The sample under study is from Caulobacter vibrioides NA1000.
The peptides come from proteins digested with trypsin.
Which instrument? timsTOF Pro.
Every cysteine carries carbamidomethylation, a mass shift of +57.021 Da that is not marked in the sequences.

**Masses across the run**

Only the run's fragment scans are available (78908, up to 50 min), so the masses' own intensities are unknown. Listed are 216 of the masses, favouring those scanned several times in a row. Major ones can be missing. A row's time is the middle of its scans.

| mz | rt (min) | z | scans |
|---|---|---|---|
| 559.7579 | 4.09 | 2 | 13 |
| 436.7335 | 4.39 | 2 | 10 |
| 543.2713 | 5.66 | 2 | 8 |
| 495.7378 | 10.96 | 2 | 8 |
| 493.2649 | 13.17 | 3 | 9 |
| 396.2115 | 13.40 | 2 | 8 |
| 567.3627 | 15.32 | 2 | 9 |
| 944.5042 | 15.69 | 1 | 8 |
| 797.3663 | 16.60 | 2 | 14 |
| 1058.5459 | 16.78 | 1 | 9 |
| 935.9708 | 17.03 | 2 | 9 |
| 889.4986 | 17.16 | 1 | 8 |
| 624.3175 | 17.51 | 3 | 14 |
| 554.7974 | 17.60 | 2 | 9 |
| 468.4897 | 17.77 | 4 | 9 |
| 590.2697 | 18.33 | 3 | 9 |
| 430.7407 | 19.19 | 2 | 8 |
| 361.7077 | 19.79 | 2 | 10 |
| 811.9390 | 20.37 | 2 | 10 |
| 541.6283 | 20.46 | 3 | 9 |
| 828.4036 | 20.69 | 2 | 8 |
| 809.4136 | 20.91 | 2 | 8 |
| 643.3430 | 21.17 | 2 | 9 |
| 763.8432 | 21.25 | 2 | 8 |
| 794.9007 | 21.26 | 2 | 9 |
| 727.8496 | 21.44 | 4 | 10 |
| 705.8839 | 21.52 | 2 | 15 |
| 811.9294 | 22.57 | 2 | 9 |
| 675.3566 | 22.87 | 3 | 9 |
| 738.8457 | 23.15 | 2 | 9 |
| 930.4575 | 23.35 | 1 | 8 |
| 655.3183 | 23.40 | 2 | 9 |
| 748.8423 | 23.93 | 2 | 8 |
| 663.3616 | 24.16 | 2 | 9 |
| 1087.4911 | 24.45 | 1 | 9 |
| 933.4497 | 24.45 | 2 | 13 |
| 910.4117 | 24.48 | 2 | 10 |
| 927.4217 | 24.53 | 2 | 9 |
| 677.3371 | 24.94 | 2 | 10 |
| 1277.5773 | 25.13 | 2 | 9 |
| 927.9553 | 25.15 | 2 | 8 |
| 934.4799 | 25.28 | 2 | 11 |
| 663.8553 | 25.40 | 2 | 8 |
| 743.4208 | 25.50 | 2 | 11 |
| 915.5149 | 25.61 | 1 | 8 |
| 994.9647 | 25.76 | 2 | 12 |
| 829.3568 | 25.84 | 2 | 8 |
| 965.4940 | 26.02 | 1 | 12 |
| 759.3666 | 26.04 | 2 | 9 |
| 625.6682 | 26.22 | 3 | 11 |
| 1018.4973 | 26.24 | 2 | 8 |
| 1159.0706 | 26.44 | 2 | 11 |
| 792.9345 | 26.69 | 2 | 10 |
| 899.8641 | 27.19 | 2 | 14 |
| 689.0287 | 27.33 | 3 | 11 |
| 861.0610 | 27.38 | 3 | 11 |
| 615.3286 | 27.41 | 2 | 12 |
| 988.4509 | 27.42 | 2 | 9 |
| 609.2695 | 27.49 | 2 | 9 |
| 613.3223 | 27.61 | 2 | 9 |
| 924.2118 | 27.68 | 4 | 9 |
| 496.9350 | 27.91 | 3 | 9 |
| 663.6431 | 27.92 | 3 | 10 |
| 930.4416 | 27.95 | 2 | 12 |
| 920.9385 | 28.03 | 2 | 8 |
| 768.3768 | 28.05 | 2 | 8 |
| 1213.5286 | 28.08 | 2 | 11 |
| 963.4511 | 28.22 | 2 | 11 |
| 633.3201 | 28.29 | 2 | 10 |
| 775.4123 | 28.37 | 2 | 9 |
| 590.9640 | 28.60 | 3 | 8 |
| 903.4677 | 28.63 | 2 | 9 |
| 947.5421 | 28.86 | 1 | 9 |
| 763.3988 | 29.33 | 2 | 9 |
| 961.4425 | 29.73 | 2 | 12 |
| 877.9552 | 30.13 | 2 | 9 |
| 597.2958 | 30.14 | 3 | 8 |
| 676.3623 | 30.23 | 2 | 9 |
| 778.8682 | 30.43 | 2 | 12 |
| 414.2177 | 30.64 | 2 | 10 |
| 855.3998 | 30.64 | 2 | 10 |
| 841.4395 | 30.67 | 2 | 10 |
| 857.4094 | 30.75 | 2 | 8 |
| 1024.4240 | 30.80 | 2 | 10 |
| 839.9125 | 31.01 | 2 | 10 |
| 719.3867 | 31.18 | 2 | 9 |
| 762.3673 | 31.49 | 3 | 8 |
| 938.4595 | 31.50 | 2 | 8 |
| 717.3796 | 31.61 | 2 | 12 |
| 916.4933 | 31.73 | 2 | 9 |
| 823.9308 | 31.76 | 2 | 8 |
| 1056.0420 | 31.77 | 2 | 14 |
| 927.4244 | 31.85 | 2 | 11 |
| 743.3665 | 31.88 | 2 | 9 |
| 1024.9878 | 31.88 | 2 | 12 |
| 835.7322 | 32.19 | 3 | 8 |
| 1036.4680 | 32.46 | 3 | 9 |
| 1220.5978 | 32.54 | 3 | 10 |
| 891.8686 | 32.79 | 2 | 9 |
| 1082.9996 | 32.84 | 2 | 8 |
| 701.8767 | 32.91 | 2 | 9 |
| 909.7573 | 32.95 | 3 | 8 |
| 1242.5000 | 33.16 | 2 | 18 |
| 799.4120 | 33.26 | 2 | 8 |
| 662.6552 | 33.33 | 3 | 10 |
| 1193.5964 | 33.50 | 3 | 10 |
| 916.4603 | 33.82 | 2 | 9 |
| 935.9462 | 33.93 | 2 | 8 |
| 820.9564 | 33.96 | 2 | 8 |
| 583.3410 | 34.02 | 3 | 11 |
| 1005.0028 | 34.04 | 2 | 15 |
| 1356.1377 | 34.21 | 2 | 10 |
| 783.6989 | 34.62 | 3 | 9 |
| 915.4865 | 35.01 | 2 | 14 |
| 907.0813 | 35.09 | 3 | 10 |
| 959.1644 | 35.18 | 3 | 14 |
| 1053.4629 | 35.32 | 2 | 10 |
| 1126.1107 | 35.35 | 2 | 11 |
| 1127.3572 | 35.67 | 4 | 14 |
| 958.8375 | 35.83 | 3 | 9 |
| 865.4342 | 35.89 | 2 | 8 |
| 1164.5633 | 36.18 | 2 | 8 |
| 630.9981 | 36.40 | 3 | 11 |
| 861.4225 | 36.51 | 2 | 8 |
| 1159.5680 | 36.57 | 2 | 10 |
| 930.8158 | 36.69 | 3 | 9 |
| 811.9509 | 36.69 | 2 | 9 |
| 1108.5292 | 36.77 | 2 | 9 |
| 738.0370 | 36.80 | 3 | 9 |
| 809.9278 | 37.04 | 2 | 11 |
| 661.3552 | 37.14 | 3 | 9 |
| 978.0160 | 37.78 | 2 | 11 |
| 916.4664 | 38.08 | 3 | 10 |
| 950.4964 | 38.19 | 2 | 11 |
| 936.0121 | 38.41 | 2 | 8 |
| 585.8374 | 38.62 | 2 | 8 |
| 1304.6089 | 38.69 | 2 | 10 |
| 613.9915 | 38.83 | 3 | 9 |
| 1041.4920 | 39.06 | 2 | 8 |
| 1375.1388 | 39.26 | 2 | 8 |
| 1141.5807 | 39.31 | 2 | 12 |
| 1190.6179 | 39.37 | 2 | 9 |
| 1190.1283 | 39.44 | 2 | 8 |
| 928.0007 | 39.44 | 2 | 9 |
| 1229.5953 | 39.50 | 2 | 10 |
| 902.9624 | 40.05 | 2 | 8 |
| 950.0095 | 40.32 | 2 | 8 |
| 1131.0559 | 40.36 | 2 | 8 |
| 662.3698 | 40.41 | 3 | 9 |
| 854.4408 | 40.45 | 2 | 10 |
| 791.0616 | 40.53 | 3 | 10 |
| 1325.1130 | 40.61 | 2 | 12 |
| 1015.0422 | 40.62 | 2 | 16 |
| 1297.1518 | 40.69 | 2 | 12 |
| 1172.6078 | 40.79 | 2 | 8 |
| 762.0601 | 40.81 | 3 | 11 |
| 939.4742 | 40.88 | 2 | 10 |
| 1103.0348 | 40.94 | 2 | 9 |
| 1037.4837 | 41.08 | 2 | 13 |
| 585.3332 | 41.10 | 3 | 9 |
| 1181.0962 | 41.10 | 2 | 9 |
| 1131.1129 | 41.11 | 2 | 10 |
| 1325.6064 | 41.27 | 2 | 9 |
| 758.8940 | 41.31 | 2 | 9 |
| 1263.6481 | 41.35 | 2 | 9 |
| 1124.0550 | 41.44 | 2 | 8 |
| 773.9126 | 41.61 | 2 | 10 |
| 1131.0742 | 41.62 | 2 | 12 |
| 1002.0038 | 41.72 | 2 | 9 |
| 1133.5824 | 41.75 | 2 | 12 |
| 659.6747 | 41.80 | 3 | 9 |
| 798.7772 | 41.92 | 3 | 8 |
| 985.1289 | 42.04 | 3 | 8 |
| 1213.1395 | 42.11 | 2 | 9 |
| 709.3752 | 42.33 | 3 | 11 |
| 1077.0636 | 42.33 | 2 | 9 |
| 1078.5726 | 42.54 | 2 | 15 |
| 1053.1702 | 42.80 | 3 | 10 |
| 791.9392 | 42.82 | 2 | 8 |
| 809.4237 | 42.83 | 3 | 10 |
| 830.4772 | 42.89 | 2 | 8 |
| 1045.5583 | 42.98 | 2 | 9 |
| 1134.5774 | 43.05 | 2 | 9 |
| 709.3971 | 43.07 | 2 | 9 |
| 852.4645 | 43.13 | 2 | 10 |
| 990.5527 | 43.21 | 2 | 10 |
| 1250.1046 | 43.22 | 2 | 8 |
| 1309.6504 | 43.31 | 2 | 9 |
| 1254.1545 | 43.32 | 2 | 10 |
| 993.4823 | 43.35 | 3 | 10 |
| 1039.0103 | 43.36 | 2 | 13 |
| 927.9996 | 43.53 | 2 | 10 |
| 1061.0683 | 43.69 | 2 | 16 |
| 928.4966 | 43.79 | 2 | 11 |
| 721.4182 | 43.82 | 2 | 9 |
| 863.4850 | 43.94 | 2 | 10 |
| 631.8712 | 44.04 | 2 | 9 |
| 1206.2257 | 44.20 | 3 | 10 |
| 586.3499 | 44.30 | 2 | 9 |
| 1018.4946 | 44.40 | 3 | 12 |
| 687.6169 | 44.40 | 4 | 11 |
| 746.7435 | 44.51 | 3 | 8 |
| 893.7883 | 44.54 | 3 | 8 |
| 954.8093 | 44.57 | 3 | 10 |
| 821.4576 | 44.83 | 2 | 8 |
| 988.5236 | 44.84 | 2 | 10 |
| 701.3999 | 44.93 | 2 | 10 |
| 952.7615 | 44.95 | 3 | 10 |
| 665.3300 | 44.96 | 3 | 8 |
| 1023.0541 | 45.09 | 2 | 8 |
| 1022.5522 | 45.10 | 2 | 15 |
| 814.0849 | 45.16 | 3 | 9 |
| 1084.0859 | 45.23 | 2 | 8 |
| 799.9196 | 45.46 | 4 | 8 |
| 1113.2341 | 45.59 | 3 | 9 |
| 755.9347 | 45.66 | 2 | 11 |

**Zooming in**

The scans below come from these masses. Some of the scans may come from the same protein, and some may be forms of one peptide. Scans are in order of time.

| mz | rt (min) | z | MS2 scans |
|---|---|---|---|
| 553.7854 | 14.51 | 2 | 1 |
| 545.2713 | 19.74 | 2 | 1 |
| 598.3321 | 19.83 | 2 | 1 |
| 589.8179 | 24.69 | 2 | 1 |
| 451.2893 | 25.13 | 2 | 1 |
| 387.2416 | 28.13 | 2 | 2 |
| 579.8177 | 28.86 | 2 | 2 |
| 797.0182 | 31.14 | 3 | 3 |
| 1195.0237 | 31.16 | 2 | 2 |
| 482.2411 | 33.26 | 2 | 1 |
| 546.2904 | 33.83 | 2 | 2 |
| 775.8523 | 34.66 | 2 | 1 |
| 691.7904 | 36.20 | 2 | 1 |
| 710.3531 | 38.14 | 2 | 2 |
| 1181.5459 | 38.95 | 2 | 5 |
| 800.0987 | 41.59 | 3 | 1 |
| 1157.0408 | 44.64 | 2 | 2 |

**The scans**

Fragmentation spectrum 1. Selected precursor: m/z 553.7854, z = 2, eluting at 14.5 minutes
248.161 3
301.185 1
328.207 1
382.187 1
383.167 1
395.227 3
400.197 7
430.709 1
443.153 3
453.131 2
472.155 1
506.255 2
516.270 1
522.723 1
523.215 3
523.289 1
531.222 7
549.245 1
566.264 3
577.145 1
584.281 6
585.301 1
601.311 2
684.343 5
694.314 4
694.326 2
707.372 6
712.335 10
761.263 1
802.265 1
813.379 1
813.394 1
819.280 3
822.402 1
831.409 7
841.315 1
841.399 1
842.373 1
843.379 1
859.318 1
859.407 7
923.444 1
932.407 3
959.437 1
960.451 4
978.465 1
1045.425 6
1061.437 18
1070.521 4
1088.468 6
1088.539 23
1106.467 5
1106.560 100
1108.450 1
Fragment ions:
248.161 → y2
395.227 → y3
523.289 → y4
707.372 → y6
822.402 → y7
400.197 → b3
584.281 → b5
712.335 → b6
859.407 → b7
960.451 → b8
506.255 → y4-NH3
382.187 → b3-H2O
383.167 → b3-NH3
566.264 → b5-H2O
694.326 → b6-H2O
841.399 → b7-H2O
842.373 → b7-NH3
684.343 → a6
831.409 → a7
1106.560 → precursor
843.379 → b7-NH3 13C
Candidates: {"QRDPSQFTK": "99%"}
From: Lipoyl synthase (lipA, B8GW82)

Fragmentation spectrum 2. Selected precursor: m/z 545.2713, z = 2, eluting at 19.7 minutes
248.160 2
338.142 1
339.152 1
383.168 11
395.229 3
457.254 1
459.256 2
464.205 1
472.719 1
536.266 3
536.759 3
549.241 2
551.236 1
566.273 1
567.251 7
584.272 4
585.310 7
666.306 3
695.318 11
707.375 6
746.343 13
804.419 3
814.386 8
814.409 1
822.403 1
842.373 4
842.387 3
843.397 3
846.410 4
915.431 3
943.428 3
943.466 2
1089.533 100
Against scan 1, this peptide measures about 17.03 Da lighter. Recurring here: that scan's y2, y3, y6 and y7. Shifted by that mass: that scan's b3 to 383.168, b5 to 567.251, b6 to 695.318, b7 to 842.373, b8 to 943.428.
Fragment ions:
248.160 → y2
395.229 → y3
707.375 → y6
822.403 → y7
383.168 → b3
567.251 → b5
695.318 → b6
842.373 → b7
943.428 → b8
549.241 → b5-H2O
339.152 → b6-H2O++
814.386 → a7
915.431 → a8
536.266 → precursor-H2O++
536.759 → precursor-NH3++
1089.533 → precursor
Candidates: {"[-17.0265]-QRDPSQFTK": "99%"}
From: Lipoyl synthase (lipA, B8GW82)

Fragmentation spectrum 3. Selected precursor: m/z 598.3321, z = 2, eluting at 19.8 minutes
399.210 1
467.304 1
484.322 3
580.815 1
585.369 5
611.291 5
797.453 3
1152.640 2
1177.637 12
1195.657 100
Fragment ions:
484.322 → y4
585.369 → y5
797.453 → y7
399.210 → b3
611.291 → b5
467.304 → y4-NH3
1195.657 → precursor
Candidates: {"QNRPDTPVLR": "90%"}
From: Lipoyl synthase (lipA, B8GW82)

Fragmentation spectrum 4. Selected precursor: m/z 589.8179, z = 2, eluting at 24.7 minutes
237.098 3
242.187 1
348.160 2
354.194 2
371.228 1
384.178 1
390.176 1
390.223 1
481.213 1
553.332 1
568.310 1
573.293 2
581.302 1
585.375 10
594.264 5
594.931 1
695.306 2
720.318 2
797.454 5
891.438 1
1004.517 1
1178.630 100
Compared with scan 3, this peptide measures about 17.03 Da lighter. The peaks in common include scan 3's y5 and y7. Shifted by that mass: scan 3's b5 to 594.264.
Fragment ions:
585.375 → y5
797.454 → y7
594.264 → b5
695.306 → b6
348.160 → b6++
891.438 → b8
1004.517 → b9
390.223 → y7-H2O++
354.194 → a3
581.302 → precursor-NH3++
1178.630 → precursor
Candidates: {"[-17.0265]-QNRPDTPVLR": "99%"}
From: Lipoyl synthase (lipA, B8GW82)

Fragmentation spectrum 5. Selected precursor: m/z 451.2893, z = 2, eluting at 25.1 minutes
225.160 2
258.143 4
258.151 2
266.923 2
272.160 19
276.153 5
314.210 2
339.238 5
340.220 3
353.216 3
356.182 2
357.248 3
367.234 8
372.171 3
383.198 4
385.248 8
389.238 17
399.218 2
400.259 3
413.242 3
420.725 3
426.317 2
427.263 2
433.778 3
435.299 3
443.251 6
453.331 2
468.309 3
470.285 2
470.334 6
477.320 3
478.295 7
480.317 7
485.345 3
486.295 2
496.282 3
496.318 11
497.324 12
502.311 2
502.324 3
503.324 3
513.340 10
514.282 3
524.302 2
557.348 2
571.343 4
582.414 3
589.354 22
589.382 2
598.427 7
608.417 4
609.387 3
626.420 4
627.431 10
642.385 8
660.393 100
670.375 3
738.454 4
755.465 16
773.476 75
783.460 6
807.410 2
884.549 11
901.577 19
Fragment ions:
276.153 → y2
389.238 → y3
502.324 → y4
589.354 → y5
660.393 → y6
773.476 → y7
400.259 → b4
513.340 → b5
626.420 → b6
755.465 → b7
258.143 → y2-H2O
571.343 → y5-H2O
642.385 → y6-H2O
225.160 → b2-NH3
496.318 → b5-NH3
608.417 → b6-H2O
609.387 → b6-NH3
485.345 → a5
598.427 → a6
901.577 → precursor
272.160 → int(LAS)
314.210 → int(SLL)
443.251 → int(SLLE)
Candidates: {"KLASLLEK": "99%"}
From: phosphoserine transaminase (CCNA_03323, A0A0H3CCZ2)

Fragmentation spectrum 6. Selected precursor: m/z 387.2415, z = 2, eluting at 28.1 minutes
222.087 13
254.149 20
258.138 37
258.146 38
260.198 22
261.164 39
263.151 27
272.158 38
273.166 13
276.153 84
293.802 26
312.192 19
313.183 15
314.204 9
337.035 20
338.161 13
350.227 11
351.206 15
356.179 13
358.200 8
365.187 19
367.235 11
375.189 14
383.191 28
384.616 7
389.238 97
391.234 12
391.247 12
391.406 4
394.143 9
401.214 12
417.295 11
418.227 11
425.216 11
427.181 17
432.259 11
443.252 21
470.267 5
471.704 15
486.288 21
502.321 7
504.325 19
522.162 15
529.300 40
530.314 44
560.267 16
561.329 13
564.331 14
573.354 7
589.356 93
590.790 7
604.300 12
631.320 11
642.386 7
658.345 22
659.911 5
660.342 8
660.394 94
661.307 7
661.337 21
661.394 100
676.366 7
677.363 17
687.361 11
Against scan 5, this peptide measures about 128.10 Da lighter. Shared peaks include that scan's y2, y3, y4, y5 and y6. Shifted by that mass: scan 5's b4 to 272.158 (b3 here).
Fragment ions:
276.153 → y2
389.238 → y3
502.321 → y4
589.356 → y5
660.394 → y6
272.158 → b3
258.146 → y2-H2O
642.386 → y6-H2O
254.149 → b3-H2O
367.235 → b4-H2O
314.204 → int(SLL)
Candidates: {"LASLLEK": "99%"}
From: phosphoserine transaminase (CCNA_03323, A0A0H3CCZ2)

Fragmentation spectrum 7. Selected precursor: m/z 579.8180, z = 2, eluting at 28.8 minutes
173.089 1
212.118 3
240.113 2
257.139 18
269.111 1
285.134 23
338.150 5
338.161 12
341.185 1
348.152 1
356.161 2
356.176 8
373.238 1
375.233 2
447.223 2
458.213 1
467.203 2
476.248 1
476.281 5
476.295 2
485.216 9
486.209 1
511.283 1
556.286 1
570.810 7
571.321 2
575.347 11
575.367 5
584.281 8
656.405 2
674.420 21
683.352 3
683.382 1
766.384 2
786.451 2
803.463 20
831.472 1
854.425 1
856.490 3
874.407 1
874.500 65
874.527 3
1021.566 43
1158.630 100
Fragment ions:
375.233 → y3
476.281 → y4
575.347 → y5
674.420 → y6
803.463 → y7
874.500 → y8
1021.566 → y9
511.283 → y9++
285.134 → b2
356.176 → b3
485.216 → b4
584.281 → b5
683.352 → b6
656.405 → y6-H2O
856.490 → y8-H2O
338.161 → b3-H2O
467.203 → b4-H2O
766.384 → b7-H2O
257.139 → a2
556.286 → a5
570.810 → precursor-H2O++
1158.630 → precursor
447.223 → int(FAEV)
Candidates: {"HFAEVVTSIR": "99%"}
From: Lipoyl synthase (lipA, B8GW82)

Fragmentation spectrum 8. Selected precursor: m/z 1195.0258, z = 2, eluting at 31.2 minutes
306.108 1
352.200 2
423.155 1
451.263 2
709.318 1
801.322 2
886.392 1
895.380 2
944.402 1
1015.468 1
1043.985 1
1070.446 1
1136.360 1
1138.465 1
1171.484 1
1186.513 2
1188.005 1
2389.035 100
Fragment ions:
1138.465 → y19++
352.200 → b3
451.263 → b4
1171.484 → b10
1186.513 → precursor-NH3++
2389.035 → precursor
Candidates: {"LHTVCEEAACPNIGECWSQK": "60%", "something unlisted": "40%"}
From: Lipoyl synthase (lipA, B8GW82), if the peptide is right

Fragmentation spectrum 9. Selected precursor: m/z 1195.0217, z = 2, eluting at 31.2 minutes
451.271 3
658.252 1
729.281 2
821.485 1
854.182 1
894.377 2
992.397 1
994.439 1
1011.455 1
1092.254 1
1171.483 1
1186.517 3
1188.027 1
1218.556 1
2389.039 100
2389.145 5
Fragment ions:
894.377 → y7
1218.556 → y10
451.271 → b4
1011.455 → b9
1171.483 → b10
1186.517 → precursor-NH3++
2389.039 → precursor
Candidates: {"LHTVCEEAACPNIGECWSQK": "60%", "something unlisted": "40%"}
From: Lipoyl synthase (lipA, B8GW82), if the peptide is right

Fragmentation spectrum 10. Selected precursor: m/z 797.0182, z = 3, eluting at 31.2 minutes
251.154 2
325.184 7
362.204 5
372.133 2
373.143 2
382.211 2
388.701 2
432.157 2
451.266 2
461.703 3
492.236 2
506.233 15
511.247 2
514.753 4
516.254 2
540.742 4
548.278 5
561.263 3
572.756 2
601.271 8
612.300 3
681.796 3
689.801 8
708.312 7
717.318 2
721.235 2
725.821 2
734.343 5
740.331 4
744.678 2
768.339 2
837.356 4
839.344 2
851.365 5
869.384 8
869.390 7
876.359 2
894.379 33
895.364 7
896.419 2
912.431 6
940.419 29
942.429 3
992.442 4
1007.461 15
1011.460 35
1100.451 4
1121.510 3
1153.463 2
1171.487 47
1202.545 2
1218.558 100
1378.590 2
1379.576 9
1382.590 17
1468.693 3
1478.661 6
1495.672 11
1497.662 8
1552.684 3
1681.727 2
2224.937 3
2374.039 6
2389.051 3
Fragment ions:
362.204 → y3
548.278 → y4
708.312 → y5
837.356 → y6
894.379 → y7
1007.461 → y8
1121.510 → y9
561.263 → y9++
1218.558 → y10
1378.590 → y11
689.801 → y11++
251.154 → b2
451.266 → b4
740.331 → b6
869.384 → b7
940.419 → b8
1011.460 → b9
506.233 → b9++
1171.487 → b10
1382.590 → b12
1495.672 → b13
1552.684 → b14
1681.727 → b15
876.359 → y7-H2O
601.271 → y10-NH3++
851.365 → b7-H2O
461.703 → b8-H2O++
1153.463 → b10-H2O
1478.661 → b13-NH3
768.339 → b14-NH3++
2224.937 → b19-H2O
912.431 → a8
2389.051 → precursor
325.184 → int(PNI)
372.133 → int(CPN)
382.211 → int(PNIG)
432.157 → int(EAAC)
Candidates: {"LHTVCEEAACPNIGECWSQK": "99%"}
From: Lipoyl synthase (lipA, B8GW82)

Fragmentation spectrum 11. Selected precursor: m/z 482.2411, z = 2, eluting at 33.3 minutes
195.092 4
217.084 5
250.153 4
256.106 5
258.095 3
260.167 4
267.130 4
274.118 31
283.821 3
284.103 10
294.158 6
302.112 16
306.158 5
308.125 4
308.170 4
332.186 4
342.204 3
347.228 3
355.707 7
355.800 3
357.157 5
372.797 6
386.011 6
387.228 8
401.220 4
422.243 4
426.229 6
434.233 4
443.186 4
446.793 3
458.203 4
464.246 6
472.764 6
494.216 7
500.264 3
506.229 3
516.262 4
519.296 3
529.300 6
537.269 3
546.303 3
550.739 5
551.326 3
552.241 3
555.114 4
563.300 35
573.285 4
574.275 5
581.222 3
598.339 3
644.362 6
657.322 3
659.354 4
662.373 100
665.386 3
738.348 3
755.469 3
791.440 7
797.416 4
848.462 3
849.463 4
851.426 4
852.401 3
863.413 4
Fragment ions:
347.228 → y3
563.300 → y5
662.373 → y6
848.462 → y7
302.112 → b2
644.362 → y6-H2O
284.103 → b2-H2O
274.118 → a2
217.084 → int(TD)
Candidates: {"DWVTDVTK": "99%"}
From: phosphoserine transaminase (CCNA_03323, A0A0H3CCZ2)

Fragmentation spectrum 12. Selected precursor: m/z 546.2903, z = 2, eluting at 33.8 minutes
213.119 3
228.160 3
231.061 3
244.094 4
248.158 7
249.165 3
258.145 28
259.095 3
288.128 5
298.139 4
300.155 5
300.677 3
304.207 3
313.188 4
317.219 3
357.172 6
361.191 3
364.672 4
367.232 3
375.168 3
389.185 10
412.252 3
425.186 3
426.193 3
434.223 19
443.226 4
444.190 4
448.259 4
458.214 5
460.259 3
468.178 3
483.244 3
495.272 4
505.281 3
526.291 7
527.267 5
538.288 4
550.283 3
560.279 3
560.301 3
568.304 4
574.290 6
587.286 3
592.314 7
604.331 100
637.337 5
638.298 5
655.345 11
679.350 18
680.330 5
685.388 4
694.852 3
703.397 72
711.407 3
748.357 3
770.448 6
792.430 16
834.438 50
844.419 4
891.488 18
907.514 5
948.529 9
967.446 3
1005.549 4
Fragment ions:
248.158 → y2
434.223 → y4
604.331 → y6
703.397 → y7
834.438 → y8
258.145 → b3
389.185 → b4
844.419 → b9
685.388 → y7-H2O
527.267 → b6-H2O
361.191 → a4
300.155 → int(LGE)
Candidates: {"SGLMVGLGETK": "99%"}
From: Lipoyl synthase (lipA, B8GW82)

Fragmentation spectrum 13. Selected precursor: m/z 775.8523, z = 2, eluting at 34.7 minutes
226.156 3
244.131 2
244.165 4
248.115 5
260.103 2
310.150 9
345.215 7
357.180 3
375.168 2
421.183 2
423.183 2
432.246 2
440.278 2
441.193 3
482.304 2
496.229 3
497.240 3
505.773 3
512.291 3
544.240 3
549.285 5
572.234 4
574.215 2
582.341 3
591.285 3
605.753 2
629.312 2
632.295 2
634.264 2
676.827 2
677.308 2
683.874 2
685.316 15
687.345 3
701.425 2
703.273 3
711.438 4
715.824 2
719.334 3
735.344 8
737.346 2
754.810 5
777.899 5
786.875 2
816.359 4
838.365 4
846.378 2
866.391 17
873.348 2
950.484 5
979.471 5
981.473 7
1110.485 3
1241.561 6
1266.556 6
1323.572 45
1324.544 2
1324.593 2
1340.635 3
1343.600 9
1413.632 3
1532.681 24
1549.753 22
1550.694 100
Fragment ions:
549.285 → y4
735.344 → y6
866.391 → y7
979.471 → y8
1241.561 → y10
1413.632 → y12
310.150 → b3
441.193 → b4
572.234 → b5
685.316 → b6
816.359 → b7
1324.593 → y11-H2O
423.183 → b4-H2O
544.240 → a5
1550.694 → precursor
Candidates: {"HATMMIMGEICTR": "99%"}
From: Lipoyl synthase (lipA, B8GW82)

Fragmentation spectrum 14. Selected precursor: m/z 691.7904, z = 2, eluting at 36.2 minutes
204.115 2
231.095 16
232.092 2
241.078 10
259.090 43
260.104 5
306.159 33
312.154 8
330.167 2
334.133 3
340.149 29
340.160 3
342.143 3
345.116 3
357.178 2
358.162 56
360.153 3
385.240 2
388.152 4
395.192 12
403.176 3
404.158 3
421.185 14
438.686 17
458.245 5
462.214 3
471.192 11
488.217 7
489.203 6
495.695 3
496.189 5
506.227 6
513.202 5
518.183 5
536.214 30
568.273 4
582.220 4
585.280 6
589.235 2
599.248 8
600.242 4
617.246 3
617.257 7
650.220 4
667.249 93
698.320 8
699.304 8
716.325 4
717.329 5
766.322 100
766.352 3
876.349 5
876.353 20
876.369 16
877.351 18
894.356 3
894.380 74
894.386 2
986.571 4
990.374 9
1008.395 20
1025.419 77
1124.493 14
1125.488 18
Fragment ions:
306.159 → y2
421.185 → y3
536.214 → y4
667.249 → y5
334.133 → y5++
766.322 → y6
894.380 → y7
1025.419 → y8
1124.493 → y9
259.090 → b2
358.162 → b3
489.203 → b4
617.257 → b5
716.325 → b6
403.176 → y3-H2O
404.158 → y3-NH3
650.220 → y5-NH3
876.369 → y7-H2O
877.351 → y7-NH3
438.686 → y7-H2O++
1008.395 → y8-NH3
241.078 → b2-H2O
340.149 → b3-H2O
471.192 → b4-H2O
599.248 → b5-H2O
600.242 → b5-NH3
698.320 → b6-H2O
699.304 → b6-NH3
231.095 → a2
330.167 → a3
260.104 → int(MQ)
458.245 → int(VMQV)
488.217 → int(EVMQ)
1125.488 → y9 13C
Candidates: {"EEVMQVMDDMR": "99%"}
From: Lipoyl synthase (lipA, B8GW82)

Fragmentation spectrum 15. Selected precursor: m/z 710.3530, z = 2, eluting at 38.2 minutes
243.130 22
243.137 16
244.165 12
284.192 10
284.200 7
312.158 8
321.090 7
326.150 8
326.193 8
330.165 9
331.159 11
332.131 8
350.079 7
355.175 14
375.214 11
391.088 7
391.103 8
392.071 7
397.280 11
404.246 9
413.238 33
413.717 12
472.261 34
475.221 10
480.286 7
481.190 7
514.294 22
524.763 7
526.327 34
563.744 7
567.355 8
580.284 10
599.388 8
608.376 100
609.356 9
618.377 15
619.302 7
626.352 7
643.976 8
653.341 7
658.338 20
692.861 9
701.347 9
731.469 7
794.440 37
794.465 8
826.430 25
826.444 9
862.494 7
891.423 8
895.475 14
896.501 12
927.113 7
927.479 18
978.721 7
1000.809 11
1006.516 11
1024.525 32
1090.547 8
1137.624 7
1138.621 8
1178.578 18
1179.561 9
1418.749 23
Fragment ions:
244.165 → y2
472.261 → y4
658.338 → y5
826.430 → y7
413.717 → y7++
927.479 → y8
1090.547 → y9
243.137 → b2
330.165 → b3
580.284 → y10-H2O++
312.158 → b3-H2O
475.221 → b4-H2O
701.347 → precursor-H2O++
355.175 → int(PAW)
Candidates: {"LESYTPAWPMPK": "99%"}
From: phosphoserine transaminase (CCNA_03323, A0A0H3CCZ2)
Likely interfering peptide: IGLLETGEPPGPLK/2 at m/z 710.91, with b3 284.200, b4 397.280, b5 526.327, y6 608.376, y8 794.440, y11 1137.624

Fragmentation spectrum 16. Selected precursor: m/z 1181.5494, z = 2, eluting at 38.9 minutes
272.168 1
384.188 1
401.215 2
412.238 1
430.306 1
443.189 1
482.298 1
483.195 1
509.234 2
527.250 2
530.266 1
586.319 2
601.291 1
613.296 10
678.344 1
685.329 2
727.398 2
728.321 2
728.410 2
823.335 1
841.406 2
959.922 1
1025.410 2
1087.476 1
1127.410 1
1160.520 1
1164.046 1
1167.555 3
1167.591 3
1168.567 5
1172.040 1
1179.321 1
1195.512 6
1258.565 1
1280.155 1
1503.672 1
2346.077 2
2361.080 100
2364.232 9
Fragment ions:
272.168 → y2
401.215 → y3
613.296 → y5
728.321 → y6
841.406 → y7
1167.555 → y10
823.335 → b7
1025.410 → b9
1195.512 → b11
384.188 → y3-NH3
1503.672 → b14-H2O
Candidates: {"ACAFCNVTTGLPTQLDPDEPR": "90%"}
From: Lipoyl synthase (lipA, B8GW82)

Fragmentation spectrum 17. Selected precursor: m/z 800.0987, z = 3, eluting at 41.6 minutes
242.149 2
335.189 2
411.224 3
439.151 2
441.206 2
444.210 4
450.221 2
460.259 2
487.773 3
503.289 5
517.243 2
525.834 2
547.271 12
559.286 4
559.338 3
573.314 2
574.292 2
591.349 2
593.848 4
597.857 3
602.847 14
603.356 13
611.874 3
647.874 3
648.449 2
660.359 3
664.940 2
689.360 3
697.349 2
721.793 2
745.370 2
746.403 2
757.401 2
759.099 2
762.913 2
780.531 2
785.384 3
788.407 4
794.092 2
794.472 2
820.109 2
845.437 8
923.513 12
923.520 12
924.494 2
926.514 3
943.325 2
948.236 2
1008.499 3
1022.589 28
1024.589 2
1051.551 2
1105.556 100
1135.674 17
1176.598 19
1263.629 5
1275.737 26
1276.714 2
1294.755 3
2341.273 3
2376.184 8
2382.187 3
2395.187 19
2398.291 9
Fragment ions:
335.189 → y3
450.221 → y4
547.271 → y5
660.359 → y6
788.407 → y7
845.437 → y8
1008.499 → y9
1105.556 → y10
1176.598 → y11
1263.629 → y12
242.149 → b2
794.472 → b7
923.520 → b8
1022.589 → b9
1135.674 → b10
926.514 → b17++
503.289 → b9-NH3++
559.338 → b10-H2O++
602.847 → b11-H2O++
1275.737 → b12-H2O
1276.714 → b12-NH3
794.092 → precursor-H2O+++
2398.291 → precursor
559.286 → int(PYGQL)
Candidates: {"QLKLPDVEVLSAPYGQLPDTSK": "99%"}
From: phosphoserine transaminase (CCNA_03323, A0A0H3CCZ2)

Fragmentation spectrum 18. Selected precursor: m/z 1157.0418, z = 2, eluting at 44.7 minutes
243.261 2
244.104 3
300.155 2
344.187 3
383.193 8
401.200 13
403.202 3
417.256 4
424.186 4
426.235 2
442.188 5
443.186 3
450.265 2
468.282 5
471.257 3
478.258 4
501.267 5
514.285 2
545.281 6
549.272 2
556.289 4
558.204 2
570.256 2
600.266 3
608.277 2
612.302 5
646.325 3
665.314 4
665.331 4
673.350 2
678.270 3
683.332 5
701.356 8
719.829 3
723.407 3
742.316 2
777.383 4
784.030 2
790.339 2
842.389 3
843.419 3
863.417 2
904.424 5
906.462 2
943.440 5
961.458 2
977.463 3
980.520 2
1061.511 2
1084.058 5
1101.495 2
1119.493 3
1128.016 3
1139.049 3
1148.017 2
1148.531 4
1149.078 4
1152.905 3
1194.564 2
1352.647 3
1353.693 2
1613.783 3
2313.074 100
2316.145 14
Fragment ions:
549.272 → y4
777.383 → y6
1194.564 → y10
1352.647 → y12
300.155 → b3
401.200 → b4
514.285 → b5
1119.493 → b11
383.193 → b4-H2O
1101.495 → b11-H2O
1148.017 → precursor-H2O++
1148.531 → precursor-NH3++
2313.074 → precursor
Candidates: {"EGITICDATSAAFAQDLDWTK": "90%"}
From: phosphoserine transaminase (CCNA_03323, A0A0H3CCZ2)

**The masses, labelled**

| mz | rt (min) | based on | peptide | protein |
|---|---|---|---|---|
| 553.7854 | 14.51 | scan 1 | QRDPSQFTK | lipA |
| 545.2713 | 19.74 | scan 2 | [-17.0265]-QRDPSQFTK | lipA |
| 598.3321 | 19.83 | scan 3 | QNRPDTPVLR | lipA |
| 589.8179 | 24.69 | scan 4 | [-17.0265]-QNRPDTPVLR | lipA |
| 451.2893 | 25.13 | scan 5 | KLASLLEK | phosphoserine transaminase (A0A0H3CCZ2) |
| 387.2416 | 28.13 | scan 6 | LASLLEK | phosphoserine transaminase (A0A0H3CCZ2) |
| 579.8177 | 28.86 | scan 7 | HFAEVVTSIR | lipA |
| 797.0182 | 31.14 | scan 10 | LHTVCEEAACPNIGECWSQK | lipA |
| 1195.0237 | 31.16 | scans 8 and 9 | LHTVCEEAACPNIGECWSQK (uncertain) | lipA, if the peptide is right |
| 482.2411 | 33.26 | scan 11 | DWVTDVTK | phosphoserine transaminase (A0A0H3CCZ2) |
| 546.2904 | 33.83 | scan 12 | SGLMVGLGETK | lipA |
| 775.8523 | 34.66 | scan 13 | HATMMIMGEICTR | lipA |
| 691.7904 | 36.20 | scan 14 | EEVMQVMDDMR | lipA |
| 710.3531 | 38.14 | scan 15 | LESYTPAWPMPK | phosphoserine transaminase (A0A0H3CCZ2) |
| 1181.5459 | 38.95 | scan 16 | ACAFCNVTTGLPTQLDPDEPR | lipA |
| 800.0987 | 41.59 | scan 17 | QLKLPDVEVLSAPYGQLPDTSK | phosphoserine transaminase (A0A0H3CCZ2) |
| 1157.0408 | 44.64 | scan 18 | EGITICDATSAAFAQDLDWTK | phosphoserine transaminase (A0A0H3CCZ2) |

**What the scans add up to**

- Scans 1, 2, 3, 4, 7, 10, 12, 13, 14 and 16: 8 peptides of Lipoyl synthase (lipA, B8GW82). These scans cover residues 24-33, 60-113, 144-153 and 218-248 of its 325 residues. Scans 8 and 9 may belong here too.
- Scans 5, 6, 11, 15, 17 and 18: 6 peptides of phosphoserine transaminase (CCNA_03323, A0A0H3CCZ2). These scans cover residues 105-134, 165-185, 216-227 and 338-345 of its 396 residues.